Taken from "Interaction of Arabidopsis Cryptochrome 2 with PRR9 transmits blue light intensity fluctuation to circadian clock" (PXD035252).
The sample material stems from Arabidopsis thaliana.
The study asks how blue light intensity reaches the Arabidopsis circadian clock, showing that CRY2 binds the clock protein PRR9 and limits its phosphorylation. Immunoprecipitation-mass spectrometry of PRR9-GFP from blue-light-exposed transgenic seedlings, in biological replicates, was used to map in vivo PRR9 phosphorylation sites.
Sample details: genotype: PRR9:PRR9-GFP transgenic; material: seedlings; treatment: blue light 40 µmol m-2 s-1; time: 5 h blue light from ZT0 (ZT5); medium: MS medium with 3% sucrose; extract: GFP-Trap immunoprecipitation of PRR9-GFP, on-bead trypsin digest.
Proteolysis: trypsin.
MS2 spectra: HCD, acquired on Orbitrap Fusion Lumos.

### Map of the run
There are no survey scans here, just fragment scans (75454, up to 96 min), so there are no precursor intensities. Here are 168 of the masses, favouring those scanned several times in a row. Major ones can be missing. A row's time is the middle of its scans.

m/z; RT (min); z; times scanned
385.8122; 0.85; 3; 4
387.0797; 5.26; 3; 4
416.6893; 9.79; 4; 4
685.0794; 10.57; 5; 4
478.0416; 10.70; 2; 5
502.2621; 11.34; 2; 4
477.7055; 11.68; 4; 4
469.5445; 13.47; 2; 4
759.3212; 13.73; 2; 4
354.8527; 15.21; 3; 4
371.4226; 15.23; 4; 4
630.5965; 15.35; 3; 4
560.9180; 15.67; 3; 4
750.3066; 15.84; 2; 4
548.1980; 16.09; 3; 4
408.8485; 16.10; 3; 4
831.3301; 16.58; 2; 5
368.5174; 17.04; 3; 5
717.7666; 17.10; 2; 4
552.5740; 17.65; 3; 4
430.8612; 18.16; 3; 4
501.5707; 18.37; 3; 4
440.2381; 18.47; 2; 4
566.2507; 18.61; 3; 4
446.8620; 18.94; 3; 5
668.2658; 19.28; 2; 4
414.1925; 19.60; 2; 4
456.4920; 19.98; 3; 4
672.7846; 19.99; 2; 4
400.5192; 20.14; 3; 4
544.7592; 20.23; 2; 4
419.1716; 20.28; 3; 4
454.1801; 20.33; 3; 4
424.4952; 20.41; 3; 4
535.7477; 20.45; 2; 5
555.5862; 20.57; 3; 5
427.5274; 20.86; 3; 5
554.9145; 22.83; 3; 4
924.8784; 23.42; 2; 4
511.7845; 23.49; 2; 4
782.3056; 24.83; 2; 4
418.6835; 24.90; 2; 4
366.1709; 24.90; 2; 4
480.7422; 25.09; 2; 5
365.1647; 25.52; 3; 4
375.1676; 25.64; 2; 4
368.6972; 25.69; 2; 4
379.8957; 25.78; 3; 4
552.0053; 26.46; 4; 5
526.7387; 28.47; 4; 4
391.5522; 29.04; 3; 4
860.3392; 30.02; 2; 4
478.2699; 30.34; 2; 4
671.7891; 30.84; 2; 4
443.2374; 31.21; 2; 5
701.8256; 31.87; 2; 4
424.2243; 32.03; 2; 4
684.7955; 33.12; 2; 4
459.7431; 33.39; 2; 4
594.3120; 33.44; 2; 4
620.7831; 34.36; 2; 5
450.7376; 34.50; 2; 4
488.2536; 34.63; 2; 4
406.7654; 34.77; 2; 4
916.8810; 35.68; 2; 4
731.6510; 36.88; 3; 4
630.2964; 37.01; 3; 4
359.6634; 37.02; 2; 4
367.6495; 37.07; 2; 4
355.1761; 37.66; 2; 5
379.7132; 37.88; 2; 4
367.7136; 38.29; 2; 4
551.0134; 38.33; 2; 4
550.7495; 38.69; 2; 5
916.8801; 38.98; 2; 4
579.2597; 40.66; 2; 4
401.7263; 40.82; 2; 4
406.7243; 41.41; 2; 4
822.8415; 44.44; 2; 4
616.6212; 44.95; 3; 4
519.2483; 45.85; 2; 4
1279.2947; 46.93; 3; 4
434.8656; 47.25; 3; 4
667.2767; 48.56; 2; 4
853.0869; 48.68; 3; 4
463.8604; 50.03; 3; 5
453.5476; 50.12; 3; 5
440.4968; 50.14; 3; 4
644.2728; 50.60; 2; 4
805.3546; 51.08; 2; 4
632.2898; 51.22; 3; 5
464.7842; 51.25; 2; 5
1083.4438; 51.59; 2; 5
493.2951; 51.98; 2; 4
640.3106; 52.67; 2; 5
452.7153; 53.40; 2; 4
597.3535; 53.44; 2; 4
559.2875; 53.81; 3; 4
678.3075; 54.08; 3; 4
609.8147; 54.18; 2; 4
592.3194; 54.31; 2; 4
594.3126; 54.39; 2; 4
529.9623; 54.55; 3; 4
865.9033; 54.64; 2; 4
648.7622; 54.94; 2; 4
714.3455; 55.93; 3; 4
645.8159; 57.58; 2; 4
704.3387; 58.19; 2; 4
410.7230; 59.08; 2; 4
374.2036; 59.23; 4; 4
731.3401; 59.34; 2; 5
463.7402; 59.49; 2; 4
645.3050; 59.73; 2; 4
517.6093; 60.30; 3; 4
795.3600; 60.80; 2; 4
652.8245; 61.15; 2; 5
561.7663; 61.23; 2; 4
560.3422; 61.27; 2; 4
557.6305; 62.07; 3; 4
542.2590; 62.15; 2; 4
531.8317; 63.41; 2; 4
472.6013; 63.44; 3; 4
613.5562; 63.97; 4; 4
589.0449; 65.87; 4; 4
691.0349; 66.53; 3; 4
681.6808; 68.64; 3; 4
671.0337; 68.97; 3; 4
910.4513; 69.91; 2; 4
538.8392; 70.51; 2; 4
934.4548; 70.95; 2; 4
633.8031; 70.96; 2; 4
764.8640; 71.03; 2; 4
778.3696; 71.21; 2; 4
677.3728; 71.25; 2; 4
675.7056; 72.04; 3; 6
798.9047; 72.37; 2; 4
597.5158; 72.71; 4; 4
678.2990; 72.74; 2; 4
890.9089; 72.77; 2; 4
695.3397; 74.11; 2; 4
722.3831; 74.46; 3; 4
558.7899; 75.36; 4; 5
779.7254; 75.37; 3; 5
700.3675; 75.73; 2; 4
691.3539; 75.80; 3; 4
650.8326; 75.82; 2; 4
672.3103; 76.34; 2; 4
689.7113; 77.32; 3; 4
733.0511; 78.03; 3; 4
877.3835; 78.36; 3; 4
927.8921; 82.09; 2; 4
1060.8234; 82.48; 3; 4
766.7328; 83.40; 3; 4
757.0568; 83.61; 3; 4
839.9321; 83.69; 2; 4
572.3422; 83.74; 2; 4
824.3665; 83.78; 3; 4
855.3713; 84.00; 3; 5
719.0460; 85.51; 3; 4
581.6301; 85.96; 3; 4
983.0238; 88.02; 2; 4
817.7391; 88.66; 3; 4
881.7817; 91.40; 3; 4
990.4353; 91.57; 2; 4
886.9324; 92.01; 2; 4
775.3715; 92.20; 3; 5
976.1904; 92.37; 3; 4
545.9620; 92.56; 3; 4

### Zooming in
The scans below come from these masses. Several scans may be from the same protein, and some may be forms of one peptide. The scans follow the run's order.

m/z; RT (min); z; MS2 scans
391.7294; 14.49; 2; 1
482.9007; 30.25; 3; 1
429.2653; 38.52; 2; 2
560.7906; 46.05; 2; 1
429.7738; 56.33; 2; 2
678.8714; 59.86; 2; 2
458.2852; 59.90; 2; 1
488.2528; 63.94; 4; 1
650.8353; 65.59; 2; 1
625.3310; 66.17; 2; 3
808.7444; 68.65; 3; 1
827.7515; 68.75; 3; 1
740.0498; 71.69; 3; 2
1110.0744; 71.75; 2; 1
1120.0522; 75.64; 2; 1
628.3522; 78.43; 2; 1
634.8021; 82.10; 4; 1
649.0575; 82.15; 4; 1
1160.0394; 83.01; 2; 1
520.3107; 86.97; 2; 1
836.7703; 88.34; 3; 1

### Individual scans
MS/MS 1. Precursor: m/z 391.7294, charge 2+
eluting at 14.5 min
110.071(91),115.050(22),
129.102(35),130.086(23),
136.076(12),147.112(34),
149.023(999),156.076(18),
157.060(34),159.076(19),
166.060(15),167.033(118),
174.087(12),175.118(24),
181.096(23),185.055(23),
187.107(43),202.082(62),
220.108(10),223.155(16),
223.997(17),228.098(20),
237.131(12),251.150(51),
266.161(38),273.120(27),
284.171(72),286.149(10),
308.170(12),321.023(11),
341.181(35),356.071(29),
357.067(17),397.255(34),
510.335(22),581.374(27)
Likeliest peptide: SNAILHK (prob. 99%)
Source protein: Delta-1-pyrroline-5-carboxylate synthase A (P5CSA, P54887) (or a close relative)
Matched peaks: 147.112: y1; 284.171: y2; 397.255: y3; 510.335: y4; 581.374: y5; 202.082: b2; 273.120: b3; 129.102: y1-H2O; 130.086: y1-NH3; 266.161: y2-H2O; 185.055: b2-NH3; 174.087: a2; 110.071: imm. H

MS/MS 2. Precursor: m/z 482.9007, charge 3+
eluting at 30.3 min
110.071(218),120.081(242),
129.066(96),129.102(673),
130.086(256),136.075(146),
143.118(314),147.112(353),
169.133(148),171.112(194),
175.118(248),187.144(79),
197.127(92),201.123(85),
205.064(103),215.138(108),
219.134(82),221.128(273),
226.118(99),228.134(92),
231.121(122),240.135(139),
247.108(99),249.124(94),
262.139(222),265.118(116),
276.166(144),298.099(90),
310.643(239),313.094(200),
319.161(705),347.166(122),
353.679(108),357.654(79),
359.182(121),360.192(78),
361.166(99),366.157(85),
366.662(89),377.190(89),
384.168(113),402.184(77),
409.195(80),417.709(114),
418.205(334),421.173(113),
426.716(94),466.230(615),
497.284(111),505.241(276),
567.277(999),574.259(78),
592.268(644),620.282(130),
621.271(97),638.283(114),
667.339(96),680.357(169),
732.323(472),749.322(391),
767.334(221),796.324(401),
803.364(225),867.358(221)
Likeliest peptide: EKHQDEITFGDK (prob. 99%)
Source protein: Delta-1-pyrroline-5-carboxylate synthase A (P5CSA, P54887)
Matched peaks: 147.112: y1; 262.139: y2; 319.161: y3; 466.230: y4; 567.277: y5; 680.357: y6; 638.283: b5; 767.334: b6; 384.168: b6^2+; 129.102: y1-H2O; 130.086: y1-NH3; 240.135: b2-H2O; 377.190: b3-H2O; 620.282: b5-H2O; 621.271: b5-NH3; 310.643: b5-H2O^2+; 749.322: b6-H2O; 187.144: int(IT-CO); 197.127: int(IT-H2O); 215.138: int(IT); 221.128: int(TF-CO); 249.124: int(TF); 421.173: int(TFGD); 110.071: imm. H; 120.081: imm. F

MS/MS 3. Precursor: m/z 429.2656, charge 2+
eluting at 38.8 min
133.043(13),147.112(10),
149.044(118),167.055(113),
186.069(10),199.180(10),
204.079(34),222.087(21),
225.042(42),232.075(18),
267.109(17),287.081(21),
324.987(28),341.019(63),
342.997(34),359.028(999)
Likeliest peptide: LIHTFVK (prob. 60%)
Source protein: Delta-1-pyrroline-5-carboxylate synthase A (P5CSA, P54887), if the peptide is right
Matched peaks: 147.112: y1; 199.180: a2

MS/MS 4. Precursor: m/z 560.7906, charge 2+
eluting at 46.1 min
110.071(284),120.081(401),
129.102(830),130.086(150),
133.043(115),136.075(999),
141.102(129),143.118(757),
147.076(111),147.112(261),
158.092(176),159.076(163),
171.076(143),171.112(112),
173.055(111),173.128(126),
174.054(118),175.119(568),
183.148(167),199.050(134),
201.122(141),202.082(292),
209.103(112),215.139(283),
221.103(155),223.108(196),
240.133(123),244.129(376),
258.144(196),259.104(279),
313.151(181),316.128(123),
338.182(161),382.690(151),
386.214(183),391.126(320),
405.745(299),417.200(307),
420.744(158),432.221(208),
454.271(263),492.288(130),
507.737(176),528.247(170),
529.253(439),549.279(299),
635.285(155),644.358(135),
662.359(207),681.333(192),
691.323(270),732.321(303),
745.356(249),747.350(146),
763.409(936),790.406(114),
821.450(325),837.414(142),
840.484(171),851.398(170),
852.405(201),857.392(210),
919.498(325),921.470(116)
Likeliest peptide: SNGVTLYGGPR (prob. 99%)
Source protein: Delta-1-pyrroline-5-carboxylate synthase A (P5CSA, P54887)
Matched peaks: 175.119: y1; 386.214: y4; 549.279: y5; 662.359: y6; 763.409: y7; 919.498: y9; 202.082: b2; 259.104: b3; 158.092: y1-NH3; 240.133: int(GVT-H2O); 258.144: int(GVT); 136.075: imm. Y

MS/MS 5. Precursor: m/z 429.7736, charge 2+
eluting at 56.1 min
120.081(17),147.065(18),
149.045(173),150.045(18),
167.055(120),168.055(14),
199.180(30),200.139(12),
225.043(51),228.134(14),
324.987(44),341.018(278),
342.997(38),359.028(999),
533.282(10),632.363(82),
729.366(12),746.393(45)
Likeliest peptide: LIGLVTSR (prob. 60%)
Source protein: Delta-1-pyrroline-5-carboxylate synthase A (P5CSA, P54887) (or a close relative), if the peptide is right
Matched peaks: 632.363: y6; 199.180: a2

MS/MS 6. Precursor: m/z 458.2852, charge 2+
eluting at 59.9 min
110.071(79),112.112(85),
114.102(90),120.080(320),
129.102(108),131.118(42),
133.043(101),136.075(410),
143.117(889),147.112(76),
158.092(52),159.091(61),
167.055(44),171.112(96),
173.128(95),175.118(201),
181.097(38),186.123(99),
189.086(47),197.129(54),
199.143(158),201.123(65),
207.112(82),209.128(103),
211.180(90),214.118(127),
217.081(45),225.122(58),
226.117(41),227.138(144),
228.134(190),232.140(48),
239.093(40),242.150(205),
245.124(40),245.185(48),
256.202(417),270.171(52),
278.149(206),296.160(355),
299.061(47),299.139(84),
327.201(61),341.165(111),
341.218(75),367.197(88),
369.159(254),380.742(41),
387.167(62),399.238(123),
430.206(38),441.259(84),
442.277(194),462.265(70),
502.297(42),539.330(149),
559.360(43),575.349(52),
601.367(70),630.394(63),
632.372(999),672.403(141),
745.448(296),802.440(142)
Likeliest peptide: (+57.02)-LIGLVTSR (prob. 90%)
Source protein: Delta-1-pyrroline-5-carboxylate synthase A (P5CSA, P54887) (or a close relative)
Matched peaks: 175.118: y1; 462.265: y4; 575.349: y5; 632.372: y6; 745.448: y7; 171.112: b1; 341.218: b3; 158.092: y1-NH3; 245.124: y2-NH3; 143.117: a1; 256.202: a2

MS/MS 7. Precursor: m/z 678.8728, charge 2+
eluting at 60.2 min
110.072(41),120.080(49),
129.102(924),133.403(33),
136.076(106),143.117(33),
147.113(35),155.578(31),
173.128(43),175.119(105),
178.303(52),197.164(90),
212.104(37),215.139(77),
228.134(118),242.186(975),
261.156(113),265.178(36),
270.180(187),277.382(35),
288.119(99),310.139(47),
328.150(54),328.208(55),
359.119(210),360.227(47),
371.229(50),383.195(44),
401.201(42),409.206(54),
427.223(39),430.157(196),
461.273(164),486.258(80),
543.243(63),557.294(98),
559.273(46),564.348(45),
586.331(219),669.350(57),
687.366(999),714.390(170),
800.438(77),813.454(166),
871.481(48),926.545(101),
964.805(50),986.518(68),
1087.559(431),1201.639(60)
Likeliest peptide: (+57.02)-VITDAIPETVGGK (prob. 65%)
Source protein: Delta-1-pyrroline-5-carboxylate synthase A (P5CSA, P54887) (or a close relative), if the peptide is right
Matched peaks: 147.113: y1; 261.156: y3; 360.227: y4; 461.273: y5; 687.366: y7; 800.438: y8; 871.481: y9; 986.518: y10; 1087.559: y11; 270.180: b2; 371.229: b3; 486.258: b4; 557.294: b5; 669.350: y7-H2O; 129.102: a1; 242.186: a2; 215.139: int(IT); 288.119: int(TDA); 310.139: int(PET-H2O); 328.150: int(PET); 401.201: int(ITDA)

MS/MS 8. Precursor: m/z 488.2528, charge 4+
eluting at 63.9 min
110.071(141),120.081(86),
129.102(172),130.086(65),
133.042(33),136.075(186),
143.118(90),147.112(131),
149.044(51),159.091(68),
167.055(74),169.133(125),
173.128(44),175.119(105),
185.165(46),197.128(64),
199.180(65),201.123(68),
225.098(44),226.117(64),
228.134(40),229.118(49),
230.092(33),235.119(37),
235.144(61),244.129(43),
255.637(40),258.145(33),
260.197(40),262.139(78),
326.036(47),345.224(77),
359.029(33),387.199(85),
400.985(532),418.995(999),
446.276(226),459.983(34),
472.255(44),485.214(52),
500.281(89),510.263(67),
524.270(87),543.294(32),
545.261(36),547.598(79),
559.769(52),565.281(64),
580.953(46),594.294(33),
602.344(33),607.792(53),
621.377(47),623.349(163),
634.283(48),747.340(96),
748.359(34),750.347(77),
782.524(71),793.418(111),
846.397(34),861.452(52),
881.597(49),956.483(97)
Likeliest peptide: (+57.02)-IPVLGHADGIC(+57.02)HVYVDK (prob. 30%)
Source protein: Delta-1-pyrroline-5-carboxylate synthase A (P5CSA, P54887) (or a close relative), if the peptide is right
Matched peaks: 147.112: y1; 262.139: y2; 524.270: y4; 623.349: y5; 129.102: y1-H2O; 130.086: y1-NH3; 244.129: y2-H2O; 143.118: a1; 110.071: imm. H; 133.042: imm. C(cam); 136.075: imm. Y

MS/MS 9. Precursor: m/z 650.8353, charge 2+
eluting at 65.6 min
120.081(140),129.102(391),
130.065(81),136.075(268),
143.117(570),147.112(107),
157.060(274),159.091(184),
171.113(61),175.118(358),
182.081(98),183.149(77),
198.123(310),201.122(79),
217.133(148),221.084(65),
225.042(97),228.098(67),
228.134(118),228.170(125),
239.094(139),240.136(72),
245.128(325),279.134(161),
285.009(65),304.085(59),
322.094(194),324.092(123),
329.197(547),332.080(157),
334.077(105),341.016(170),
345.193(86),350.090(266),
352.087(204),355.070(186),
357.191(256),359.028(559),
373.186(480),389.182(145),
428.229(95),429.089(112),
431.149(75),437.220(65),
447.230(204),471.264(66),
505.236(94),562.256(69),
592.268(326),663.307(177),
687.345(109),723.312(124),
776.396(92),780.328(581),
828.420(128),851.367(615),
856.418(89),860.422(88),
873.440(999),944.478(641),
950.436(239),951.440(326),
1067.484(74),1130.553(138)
Likeliest peptide: (+57.02)-LWAPITDSNAR (prob. 85%)
Source protein: Delta-1-pyrroline-5-carboxylate synthase A (P5CSA, P54887)
Matched peaks: 175.118: y1; 447.230: y4; 562.256: y5; 663.307: y6; 776.396: y7; 873.440: y8; 437.220: y8^2+; 944.478: y9; 1130.553: y10; 171.113: b1; 357.191: b2; 428.229: b3; 856.418: y8-NH3; 143.117: a1; 329.197: a2; 159.091: imm. W

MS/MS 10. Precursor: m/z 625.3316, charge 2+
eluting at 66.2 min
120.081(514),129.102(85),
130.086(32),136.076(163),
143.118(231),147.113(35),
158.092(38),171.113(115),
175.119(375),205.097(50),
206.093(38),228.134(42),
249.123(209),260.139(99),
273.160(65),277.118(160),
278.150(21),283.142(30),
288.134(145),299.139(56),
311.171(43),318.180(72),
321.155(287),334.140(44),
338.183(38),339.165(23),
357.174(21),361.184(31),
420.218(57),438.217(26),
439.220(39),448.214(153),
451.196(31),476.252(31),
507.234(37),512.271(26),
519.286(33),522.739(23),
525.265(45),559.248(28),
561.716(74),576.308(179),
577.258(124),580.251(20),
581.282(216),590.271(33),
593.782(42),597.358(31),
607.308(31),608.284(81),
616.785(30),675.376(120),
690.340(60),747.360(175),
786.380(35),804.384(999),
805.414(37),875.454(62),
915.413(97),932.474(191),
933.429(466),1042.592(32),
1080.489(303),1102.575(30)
Likeliest peptide: FGLGAEVGVSTGR (prob. 99%)
Source protein: Delta-1-pyrroline-5-carboxylate synthase A (P5CSA, P54887)
Matched peaks: 175.119: y1; 420.218: y4; 519.286: y5; 576.308: y6; 675.376: y7; 875.454: y9; 932.474: y10; 1102.575: y12; 205.097: b2; 318.180: b3; 158.092: y1-NH3; 228.134: int(GLG); 357.174: int(GAEV); 120.081: imm. F
Probably co-isolated: GIFEGGLESADR (2+), giving 171.113: b2; 361.184: y3; 448.214: y4; 577.258: y5; 690.340: y6; 747.360: y7; 804.384: y8; 933.429: y9; 1080.489: y10

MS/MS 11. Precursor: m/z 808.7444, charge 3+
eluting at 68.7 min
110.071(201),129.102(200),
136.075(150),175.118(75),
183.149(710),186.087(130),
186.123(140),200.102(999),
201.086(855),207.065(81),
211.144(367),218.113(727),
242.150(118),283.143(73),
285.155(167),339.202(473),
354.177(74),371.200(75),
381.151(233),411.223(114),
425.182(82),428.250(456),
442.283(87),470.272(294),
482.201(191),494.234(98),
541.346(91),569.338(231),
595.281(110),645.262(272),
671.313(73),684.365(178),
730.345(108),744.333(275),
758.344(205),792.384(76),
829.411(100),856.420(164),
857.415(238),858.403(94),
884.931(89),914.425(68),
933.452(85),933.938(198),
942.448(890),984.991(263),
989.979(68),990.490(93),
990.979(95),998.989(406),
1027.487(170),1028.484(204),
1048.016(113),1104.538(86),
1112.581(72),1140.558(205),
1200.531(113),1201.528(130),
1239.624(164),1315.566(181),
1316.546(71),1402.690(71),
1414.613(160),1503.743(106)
Likeliest peptide: GKGQVVDGDNGIVYTHQDIPIQA (prob. 99%)
Source protein: Delta-1-pyrroline-5-carboxylate synthase A (P5CSA, P54887)
Matched peaks: 218.113: y2; 428.250: y4; 186.123: b2; 371.200: b4; 470.272: b5; 569.338: b6; 684.365: b7; 856.420: b9; 1027.487: b11; 1140.558: b12; 1239.624: b13; 1402.690: b14; 1503.743: b15; 884.931: b17^2+; 942.448: b18^2+; 998.989: b19^2+; 200.102: y2-H2O; 201.086: y2-NH3; 411.223: y4-NH3; 354.177: b4-NH3; 933.452: b18-H2O^2+; 933.938: b18-NH3^2+; 989.979: b19-H2O^2+; 541.346: a6; 183.149: int(IP-CO); 186.087: int(GQ); 211.144: int(IP); 242.150: int(IQ); 285.155: int(GQV); 339.202: int(PIQ); 381.151: int(HQD); 482.201: int(THQD); 494.234: int(HQDI); 110.071: imm. H; 136.075: imm. Y; 1028.484: b11 isotope

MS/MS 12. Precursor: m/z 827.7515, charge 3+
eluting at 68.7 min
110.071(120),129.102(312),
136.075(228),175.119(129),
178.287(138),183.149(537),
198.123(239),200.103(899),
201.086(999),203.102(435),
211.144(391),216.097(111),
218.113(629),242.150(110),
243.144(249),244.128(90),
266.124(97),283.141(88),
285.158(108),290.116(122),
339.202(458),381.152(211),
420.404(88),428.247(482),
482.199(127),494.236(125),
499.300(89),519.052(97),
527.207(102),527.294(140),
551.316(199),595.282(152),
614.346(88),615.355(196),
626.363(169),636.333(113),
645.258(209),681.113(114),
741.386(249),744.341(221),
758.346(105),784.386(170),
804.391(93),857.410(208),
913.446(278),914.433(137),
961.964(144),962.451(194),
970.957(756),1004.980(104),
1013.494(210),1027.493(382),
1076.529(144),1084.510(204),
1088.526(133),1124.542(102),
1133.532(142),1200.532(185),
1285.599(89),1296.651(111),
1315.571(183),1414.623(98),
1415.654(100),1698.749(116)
Against scan 11, this peptide measures about 57.02 Da heavier. Recurring here: that scan's y2 and y4. Shifted by that mass: that scan's b2 to 243.144, b5 to 527.294, b6 to 626.363, b7 to 741.386, b9 to 913.446.
Likeliest peptide: (+57.02)-GKGQVVDGDNGIVYTHQDIPIQA (prob. 70%)
Source protein: Delta-1-pyrroline-5-carboxylate synthase A (P5CSA, P54887), if the peptide is right
Matched peaks: 218.113: y2; 428.247: y4; 243.144: b2; 527.294: b5; 626.363: b6; 741.386: b7; 913.446: b9; 1027.493: b10; 1084.510: b11; 1296.651: b13; 970.957: b18^2+; 200.103: y2-H2O; 201.086: y2-NH3; 283.141: b3-NH3; 961.964: b18-H2O^2+; 962.451: b18-NH3^2+; 499.300: a5; 285.158: int(GQV); 339.202: int(PIQ); 381.152: int(HQD); 482.199: int(THQD); 494.236: int(HQDI); 110.071: imm. H; 136.075: imm. Y

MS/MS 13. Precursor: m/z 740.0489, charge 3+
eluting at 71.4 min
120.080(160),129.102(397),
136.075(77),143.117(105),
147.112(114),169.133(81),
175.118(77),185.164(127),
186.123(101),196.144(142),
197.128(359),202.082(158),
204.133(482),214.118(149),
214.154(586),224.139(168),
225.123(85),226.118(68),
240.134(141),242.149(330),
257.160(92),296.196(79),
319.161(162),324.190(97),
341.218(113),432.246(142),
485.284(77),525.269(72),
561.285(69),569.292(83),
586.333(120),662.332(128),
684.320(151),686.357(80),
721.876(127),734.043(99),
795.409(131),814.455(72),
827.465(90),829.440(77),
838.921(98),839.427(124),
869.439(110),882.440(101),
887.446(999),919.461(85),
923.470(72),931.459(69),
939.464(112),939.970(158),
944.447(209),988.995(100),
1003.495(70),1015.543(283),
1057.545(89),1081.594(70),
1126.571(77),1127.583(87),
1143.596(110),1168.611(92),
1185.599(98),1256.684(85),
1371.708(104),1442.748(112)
Likeliest peptide: QLVNSSFADLQKPQTELDGK (prob. 99%)
Source protein: Delta-1-pyrroline-5-carboxylate synthase A (P5CSA, P54887)
Matched peaks: 147.112: y1; 204.133: y2; 319.161: y3; 432.246: y4; 561.285: y5; 662.332: y6; 887.446: y8; 1015.543: y9; 1143.596: y10; 1256.684: y11; 1371.708: y12; 686.357: y12^2+; 1442.748: y13; 721.876: y13^2+; 795.409: y14^2+; 838.921: y15^2+; 882.440: y16^2+; 939.464: y17^2+; 988.995: y18^2+; 242.149: b2; 341.218: b3; 129.102: y1-H2O; 186.123: y2-H2O; 869.439: y8-H2O; 1126.571: y10-NH3; 224.139: b2-H2O; 225.123: b2-NH3; 324.190: b3-NH3; 525.269: b5-NH3; 944.447: b9-H2O; 1185.599: b11-H2O; 214.154: a2; 734.043: precursor-H2O^3+; 202.082: int(NS); 214.118: int(VN); 226.118: int(PQ); 257.160: int(QK); 569.292: int(PQTEL); 684.320: int(PQTELD); 120.080: imm. F; 839.427: y15^2+ isotope; 939.970: y17^2+ isotope; 1127.583: y10-NH3 isotope

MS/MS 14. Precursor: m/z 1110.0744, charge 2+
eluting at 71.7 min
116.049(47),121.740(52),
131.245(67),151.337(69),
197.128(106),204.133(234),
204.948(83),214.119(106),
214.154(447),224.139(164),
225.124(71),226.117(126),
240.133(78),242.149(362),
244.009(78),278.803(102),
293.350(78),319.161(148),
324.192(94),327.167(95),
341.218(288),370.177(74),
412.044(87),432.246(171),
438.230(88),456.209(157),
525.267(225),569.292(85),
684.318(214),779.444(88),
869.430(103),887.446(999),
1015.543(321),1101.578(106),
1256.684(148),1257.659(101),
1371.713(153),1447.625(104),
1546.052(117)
Likeliest peptide: QLVNSSFADLQKPQTELDGK selected as M+1 (prob. 90%)
Source protein: Delta-1-pyrroline-5-carboxylate synthase A (P5CSA, P54887)
Matched peaks: 204.133: y2; 319.161: y3; 432.246: y4; 887.446: y8; 1015.543: y9; 1256.684: y11; 1371.713: y12; 242.149: b2; 341.218: b3; 869.430: y8-H2O; 224.139: b2-H2O; 225.124: b2-NH3; 324.192: b3-NH3; 438.230: b4-NH3; 525.267: b5-NH3; 214.154: a2; 214.119: int(VN); 226.117: int(PQ); 327.167: int(PQT); 456.209: int(PQTE); 569.292: int(PQTEL); 684.318: int(PQTELD)

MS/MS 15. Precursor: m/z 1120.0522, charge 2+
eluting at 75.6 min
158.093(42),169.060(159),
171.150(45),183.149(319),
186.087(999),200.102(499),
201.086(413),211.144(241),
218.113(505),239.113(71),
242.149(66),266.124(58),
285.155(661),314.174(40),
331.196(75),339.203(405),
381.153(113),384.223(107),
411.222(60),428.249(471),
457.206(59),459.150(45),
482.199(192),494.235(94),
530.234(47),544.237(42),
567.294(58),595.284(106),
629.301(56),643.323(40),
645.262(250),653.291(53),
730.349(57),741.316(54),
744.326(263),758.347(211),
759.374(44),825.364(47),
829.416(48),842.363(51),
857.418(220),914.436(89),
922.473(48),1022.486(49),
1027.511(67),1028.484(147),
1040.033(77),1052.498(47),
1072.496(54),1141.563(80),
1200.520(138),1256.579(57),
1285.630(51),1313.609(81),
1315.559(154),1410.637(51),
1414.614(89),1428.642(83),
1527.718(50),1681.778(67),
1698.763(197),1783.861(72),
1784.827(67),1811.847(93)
Against scan 11, the neutral mass is about 185.12 Da lighter. Shared peaks include scan 11's y2 and y4. Shifted by that mass: that scan's b5 to 285.155 (b3 here), b6 to 384.223 (b4 here), b11 to 842.363 (b9 here).
Likeliest peptide: GQVVDGDNGIVYTHQDIPIQA (prob. 90%)
Source protein: Delta-1-pyrroline-5-carboxylate synthase A (P5CSA, P54887)
Matched peaks: 218.113: y2; 331.196: y3; 428.249: y4; 1027.511: y19^2+; 186.087: b2; 285.155: b3; 384.223: b4; 842.363: b9; 1698.763: b16; 1811.847: b17; 200.102: y2-H2O; 201.086: y2-NH3; 314.174: y3-NH3; 411.222: y4-NH3; 169.060: b2-NH3; 653.291: b7-H2O; 158.093: a2; 1783.861: a17; 183.149: int(IP-CO); 211.144: int(IP); 239.113: int(TH); 242.149: int(IQ); 266.124: int(HQ); 339.203: int(PIQ); 381.153: int(HQD); 482.199: int(THQD); 494.235: int(HQDI); 530.234: int(YTHQ)

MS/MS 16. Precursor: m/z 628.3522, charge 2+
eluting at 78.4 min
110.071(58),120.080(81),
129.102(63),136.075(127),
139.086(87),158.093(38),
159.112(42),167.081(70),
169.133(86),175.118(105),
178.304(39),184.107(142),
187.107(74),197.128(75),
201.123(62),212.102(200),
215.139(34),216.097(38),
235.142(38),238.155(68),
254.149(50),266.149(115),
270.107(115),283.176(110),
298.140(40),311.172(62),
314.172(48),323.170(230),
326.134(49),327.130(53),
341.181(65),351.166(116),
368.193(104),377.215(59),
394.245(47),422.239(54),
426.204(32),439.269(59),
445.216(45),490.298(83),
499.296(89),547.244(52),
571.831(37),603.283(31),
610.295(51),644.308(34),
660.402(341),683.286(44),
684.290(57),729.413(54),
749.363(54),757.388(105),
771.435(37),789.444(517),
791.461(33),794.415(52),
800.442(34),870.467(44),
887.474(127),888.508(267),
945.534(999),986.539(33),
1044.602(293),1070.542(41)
Likeliest peptide: (+57.02)-GPVGVEGLLTTR (prob. 70%)
Source protein: Delta-1-pyrroline-5-carboxylate synthase A (P5CSA, P54887) (or a close relative), if the peptide is right
Matched peaks: 175.118: y1; 377.215: y3; 490.298: y4; 660.402: y6; 789.444: y7; 888.508: y8; 945.534: y9; 1044.602: y10; 212.102: b2; 311.172: b3; 368.193: b4; 158.093: y1-NH3; 771.435: y7-H2O; 184.107: a2; 283.176: a3; 169.133: int(PV-CO); 197.128: int(PV); 215.139: int(LT); 254.149: int(PVG)

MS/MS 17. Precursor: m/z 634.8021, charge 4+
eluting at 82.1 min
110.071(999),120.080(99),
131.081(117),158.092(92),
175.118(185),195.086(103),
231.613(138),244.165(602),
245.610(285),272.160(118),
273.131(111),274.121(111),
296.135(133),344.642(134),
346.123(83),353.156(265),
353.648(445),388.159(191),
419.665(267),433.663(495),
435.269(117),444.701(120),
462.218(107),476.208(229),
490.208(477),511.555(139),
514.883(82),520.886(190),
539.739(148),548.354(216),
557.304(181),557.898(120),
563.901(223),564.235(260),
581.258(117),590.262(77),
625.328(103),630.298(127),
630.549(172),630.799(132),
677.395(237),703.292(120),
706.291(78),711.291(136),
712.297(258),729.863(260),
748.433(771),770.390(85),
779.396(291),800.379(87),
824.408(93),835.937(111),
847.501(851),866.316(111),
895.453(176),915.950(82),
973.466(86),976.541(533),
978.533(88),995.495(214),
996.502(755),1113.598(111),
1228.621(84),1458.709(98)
Likeliest peptide: HGSAHTDC(+57.02)IVTEDHEVAELFLR (prob. 99%)
Source protein: Delta-1-pyrroline-5-carboxylate synthase A (P5CSA, P54887)
Matched peaks: 175.118: y1; 435.269: y3; 548.354: y4; 677.395: y5; 748.433: y6; 847.501: y7; 976.541: y8; 1113.598: y9; 557.304: y9^2+; 1228.621: y10; 1458.709: y12; 729.863: y12^2+; 779.396: y13^2+; 835.937: y14^2+; 915.950: y15^2+; 973.466: y16^2+; 800.379: y21^3+; 195.086: b2; 353.156: b4; 245.610: b5^2+; 296.135: b6^2+; 706.291: b7; 353.648: b7^2+; 866.316: b8; 433.663: b8^2+; 539.739: b10^2+; 590.262: b11^2+; 712.297: b13^2+; 520.886: b14^3+; 563.901: b15^3+; 158.092: y1-NH3; 770.390: y13-H2O^2+; 344.642: b7-H2O^2+; 581.258: b11-H2O^2+; 703.292: b13-H2O^2+; 630.298: precursor-H2O^4+; 630.549: precursor-NH3^4+; 274.121: int(C(+57.02)I); 346.123: int(TED); 110.071: imm. H; 120.080: imm. F; 564.235: b15^3+ isotope; 630.799: precursor-NH3^4+ isotope

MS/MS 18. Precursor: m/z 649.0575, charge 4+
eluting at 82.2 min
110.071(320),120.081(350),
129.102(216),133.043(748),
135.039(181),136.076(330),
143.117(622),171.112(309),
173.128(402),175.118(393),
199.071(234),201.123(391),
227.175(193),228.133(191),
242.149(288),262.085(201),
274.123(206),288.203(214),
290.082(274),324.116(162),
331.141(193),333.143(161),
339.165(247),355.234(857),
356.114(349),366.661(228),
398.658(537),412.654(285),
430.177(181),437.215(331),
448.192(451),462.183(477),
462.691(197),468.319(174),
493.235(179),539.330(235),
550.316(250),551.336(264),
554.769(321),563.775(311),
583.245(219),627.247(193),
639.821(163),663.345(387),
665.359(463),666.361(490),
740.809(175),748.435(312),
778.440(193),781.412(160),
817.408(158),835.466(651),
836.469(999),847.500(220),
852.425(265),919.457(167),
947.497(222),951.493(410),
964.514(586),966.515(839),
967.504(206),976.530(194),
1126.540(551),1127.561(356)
Likeliest peptide: (+57.02)-HGSAHTDC(+57.02)IVTEDHEVAELFLR (prob. 25%) or HGSAH(+57.02)TDC(+57.02)IVTEDHEVAELFLR (prob. 5%) or H(+57.02)GSAHTDC(+57.02)IVTEDHEVAELFLR (prob. 5%)
Source protein: Delta-1-pyrroline-5-carboxylate synthase A (P5CSA, P54887), if the peptide is right
Matched peaks for the first candidate: 175.118: y1; 288.203: y2; 748.435: y6; 847.500: y7; 976.530: y8; 274.123: b5^2+; 462.183: b8^2+; 740.809: b13^2+; 110.071: imm. H; 120.081: imm. F; 133.043: imm. C(cam)

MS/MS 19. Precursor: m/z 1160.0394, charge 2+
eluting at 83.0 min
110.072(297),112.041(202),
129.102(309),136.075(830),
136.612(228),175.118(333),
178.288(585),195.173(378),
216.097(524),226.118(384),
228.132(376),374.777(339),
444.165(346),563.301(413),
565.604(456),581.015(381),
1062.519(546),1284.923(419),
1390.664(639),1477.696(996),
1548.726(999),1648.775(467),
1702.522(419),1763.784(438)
Likeliest peptide: AENELDVASAQEAGLEESMVAR (prob. 90%)
Source protein: Delta-1-pyrroline-5-carboxylate synthase A (P5CSA, P54887)
Matched peaks: 175.118: y1; 563.301: y5; 1062.519: y10; 1390.664: y13; 1477.696: y14; 1548.726: y15; 444.165: b4

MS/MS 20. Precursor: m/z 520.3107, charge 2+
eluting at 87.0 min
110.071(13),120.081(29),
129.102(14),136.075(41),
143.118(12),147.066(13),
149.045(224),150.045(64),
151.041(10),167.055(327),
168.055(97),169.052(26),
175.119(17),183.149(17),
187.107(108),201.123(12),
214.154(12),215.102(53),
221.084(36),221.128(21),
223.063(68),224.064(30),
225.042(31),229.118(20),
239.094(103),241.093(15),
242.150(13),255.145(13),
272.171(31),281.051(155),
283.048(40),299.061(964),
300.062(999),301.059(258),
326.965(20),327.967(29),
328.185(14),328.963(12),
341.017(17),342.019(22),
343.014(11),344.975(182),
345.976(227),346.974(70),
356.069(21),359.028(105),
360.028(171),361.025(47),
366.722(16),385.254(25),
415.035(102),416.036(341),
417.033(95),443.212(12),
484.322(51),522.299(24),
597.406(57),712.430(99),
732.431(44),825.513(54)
Likeliest peptide: DVIDLVIPR (prob. 90%)
Source protein: Delta-1-pyrroline-5-carboxylate synthase A (P5CSA, P54887) (or a close relative)
Matched peaks: 175.119: y1; 272.171: y2; 385.254: y3; 484.322: y4; 597.406: y5; 712.430: y6; 825.513: y7; 215.102: b2; 328.185: b3; 443.212: b4; 255.145: y2-NH3; 187.107: a2

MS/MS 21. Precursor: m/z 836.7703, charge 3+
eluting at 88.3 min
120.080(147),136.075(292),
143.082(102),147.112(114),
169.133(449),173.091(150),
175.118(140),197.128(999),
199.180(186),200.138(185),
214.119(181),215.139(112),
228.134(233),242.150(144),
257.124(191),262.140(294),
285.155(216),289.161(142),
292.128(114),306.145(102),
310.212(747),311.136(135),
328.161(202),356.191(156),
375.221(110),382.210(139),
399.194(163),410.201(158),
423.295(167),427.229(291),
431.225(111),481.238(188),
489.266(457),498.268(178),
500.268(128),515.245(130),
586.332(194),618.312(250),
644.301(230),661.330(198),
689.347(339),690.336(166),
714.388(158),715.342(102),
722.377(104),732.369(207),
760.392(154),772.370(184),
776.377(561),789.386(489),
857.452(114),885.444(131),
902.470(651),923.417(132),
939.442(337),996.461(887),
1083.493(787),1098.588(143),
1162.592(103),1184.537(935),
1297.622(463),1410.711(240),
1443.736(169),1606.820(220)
Likeliest peptide: AAVNAAYAGIPVIITSGYSAENIDK (prob. 99%)
Source protein: Delta-1-pyrroline-5-carboxylate synthase A (P5CSA, P54887)
Matched peaks: 147.112: y1; 262.140: y2; 375.221: y3; 489.266: y4; 618.312: y5; 689.347: y6; 776.377: y7; 939.442: y8; 996.461: y9; 1083.493: y10; 1184.537: y11; 1297.622: y12; 1410.711: y13; 1606.820: y15; 143.082: b2; 242.150: b3; 356.191: b4; 427.229: b5; 498.268: b6; 661.330: b7; 732.369: b8; 789.386: b9; 902.470: b10; 1098.588: b12; 410.201: b5-NH3; 481.238: b6-NH3; 644.301: b7-NH3; 715.342: b8-NH3; 772.370: b9-NH3; 885.444: b10-NH3; 169.133: int(PV-CO); 197.128: int(PV); 200.138: int(NI-CO); 214.119: int(VN); 215.139: int(IT); 228.134: int(NI); 257.124: int(NAA); 285.155: int(AVN); 292.128: int(YAG); 306.145: int(AAY); 310.212: int(IPV); 423.295: int(IPVI); 136.075: imm. Y

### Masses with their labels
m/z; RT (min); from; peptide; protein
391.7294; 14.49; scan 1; SNAILHK; P5CSA (or a close relative)
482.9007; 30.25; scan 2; EKHQDEITFGDK; P5CSA
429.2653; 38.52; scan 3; LIHTFVK (uncertain); P5CSA, if the peptide is right
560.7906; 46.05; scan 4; SNGVTLYGGPR; P5CSA
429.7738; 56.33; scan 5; LIGLVTSR (uncertain); P5CSA (or a close relative), if the peptide is right
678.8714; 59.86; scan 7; (+57.02)-VITDAIPETVGGK (uncertain); P5CSA (or a close relative), if the peptide is right
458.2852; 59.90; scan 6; (+57.02)-LIGLVTSR; P5CSA (or a close relative)
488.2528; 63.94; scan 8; (+57.02)-IPVLGHADGIC(+57.02)HVYVDK (only a guess); P5CSA (or a close relative), if the peptide is right
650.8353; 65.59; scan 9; (+57.02)-LWAPITDSNAR; P5CSA
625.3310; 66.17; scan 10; FGLGAEVGVSTGR; P5CSA
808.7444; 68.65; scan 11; GKGQVVDGDNGIVYTHQDIPIQA; P5CSA
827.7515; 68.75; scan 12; (+57.02)-GKGQVVDGDNGIVYTHQDIPIQA (uncertain); P5CSA, if the peptide is right
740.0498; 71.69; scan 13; QLVNSSFADLQKPQTELDGK; P5CSA
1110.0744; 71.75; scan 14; QLVNSSFADLQKPQTELDGK selected as M+1; P5CSA
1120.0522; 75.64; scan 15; GQVVDGDNGIVYTHQDIPIQA; P5CSA
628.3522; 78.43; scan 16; (+57.02)-GPVGVEGLLTTR (uncertain); P5CSA (or a close relative), if the peptide is right
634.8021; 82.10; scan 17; HGSAHTDC(+57.02)IVTEDHEVAELFLR; P5CSA
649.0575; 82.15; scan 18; (+57.02)-HGSAHTDC(+57.02)IVTEDHEVAELFLR (only a guess); P5CSA, if the peptide is right
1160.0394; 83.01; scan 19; AENELDVASAQEAGLEESMVAR; P5CSA
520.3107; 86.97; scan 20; DVIDLVIPR; P5CSA (or a close relative)
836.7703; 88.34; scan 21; AAVNAAYAGIPVIITSGYSAENIDK; P5CSA

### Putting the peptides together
- Scans 1, 2, 4, 6, 9, 10, 11, 13, 14, 15, 17, 19, 20 and 21: 13 peptides of Delta-1-pyrroline-5-carboxylate synthase A (P5CSA, P54887). These scans cover residues 74-93, 220-231, 245-269, 286-296, 337-358, 444-450, 464-471, 482-490, 570-580, 620-641, 662-674 and 695-717 of its 717 residues. 3 of the peptides could also come from a close relative. Scans 3, 5, 7, 8, 12, 16 and 18 may belong here too.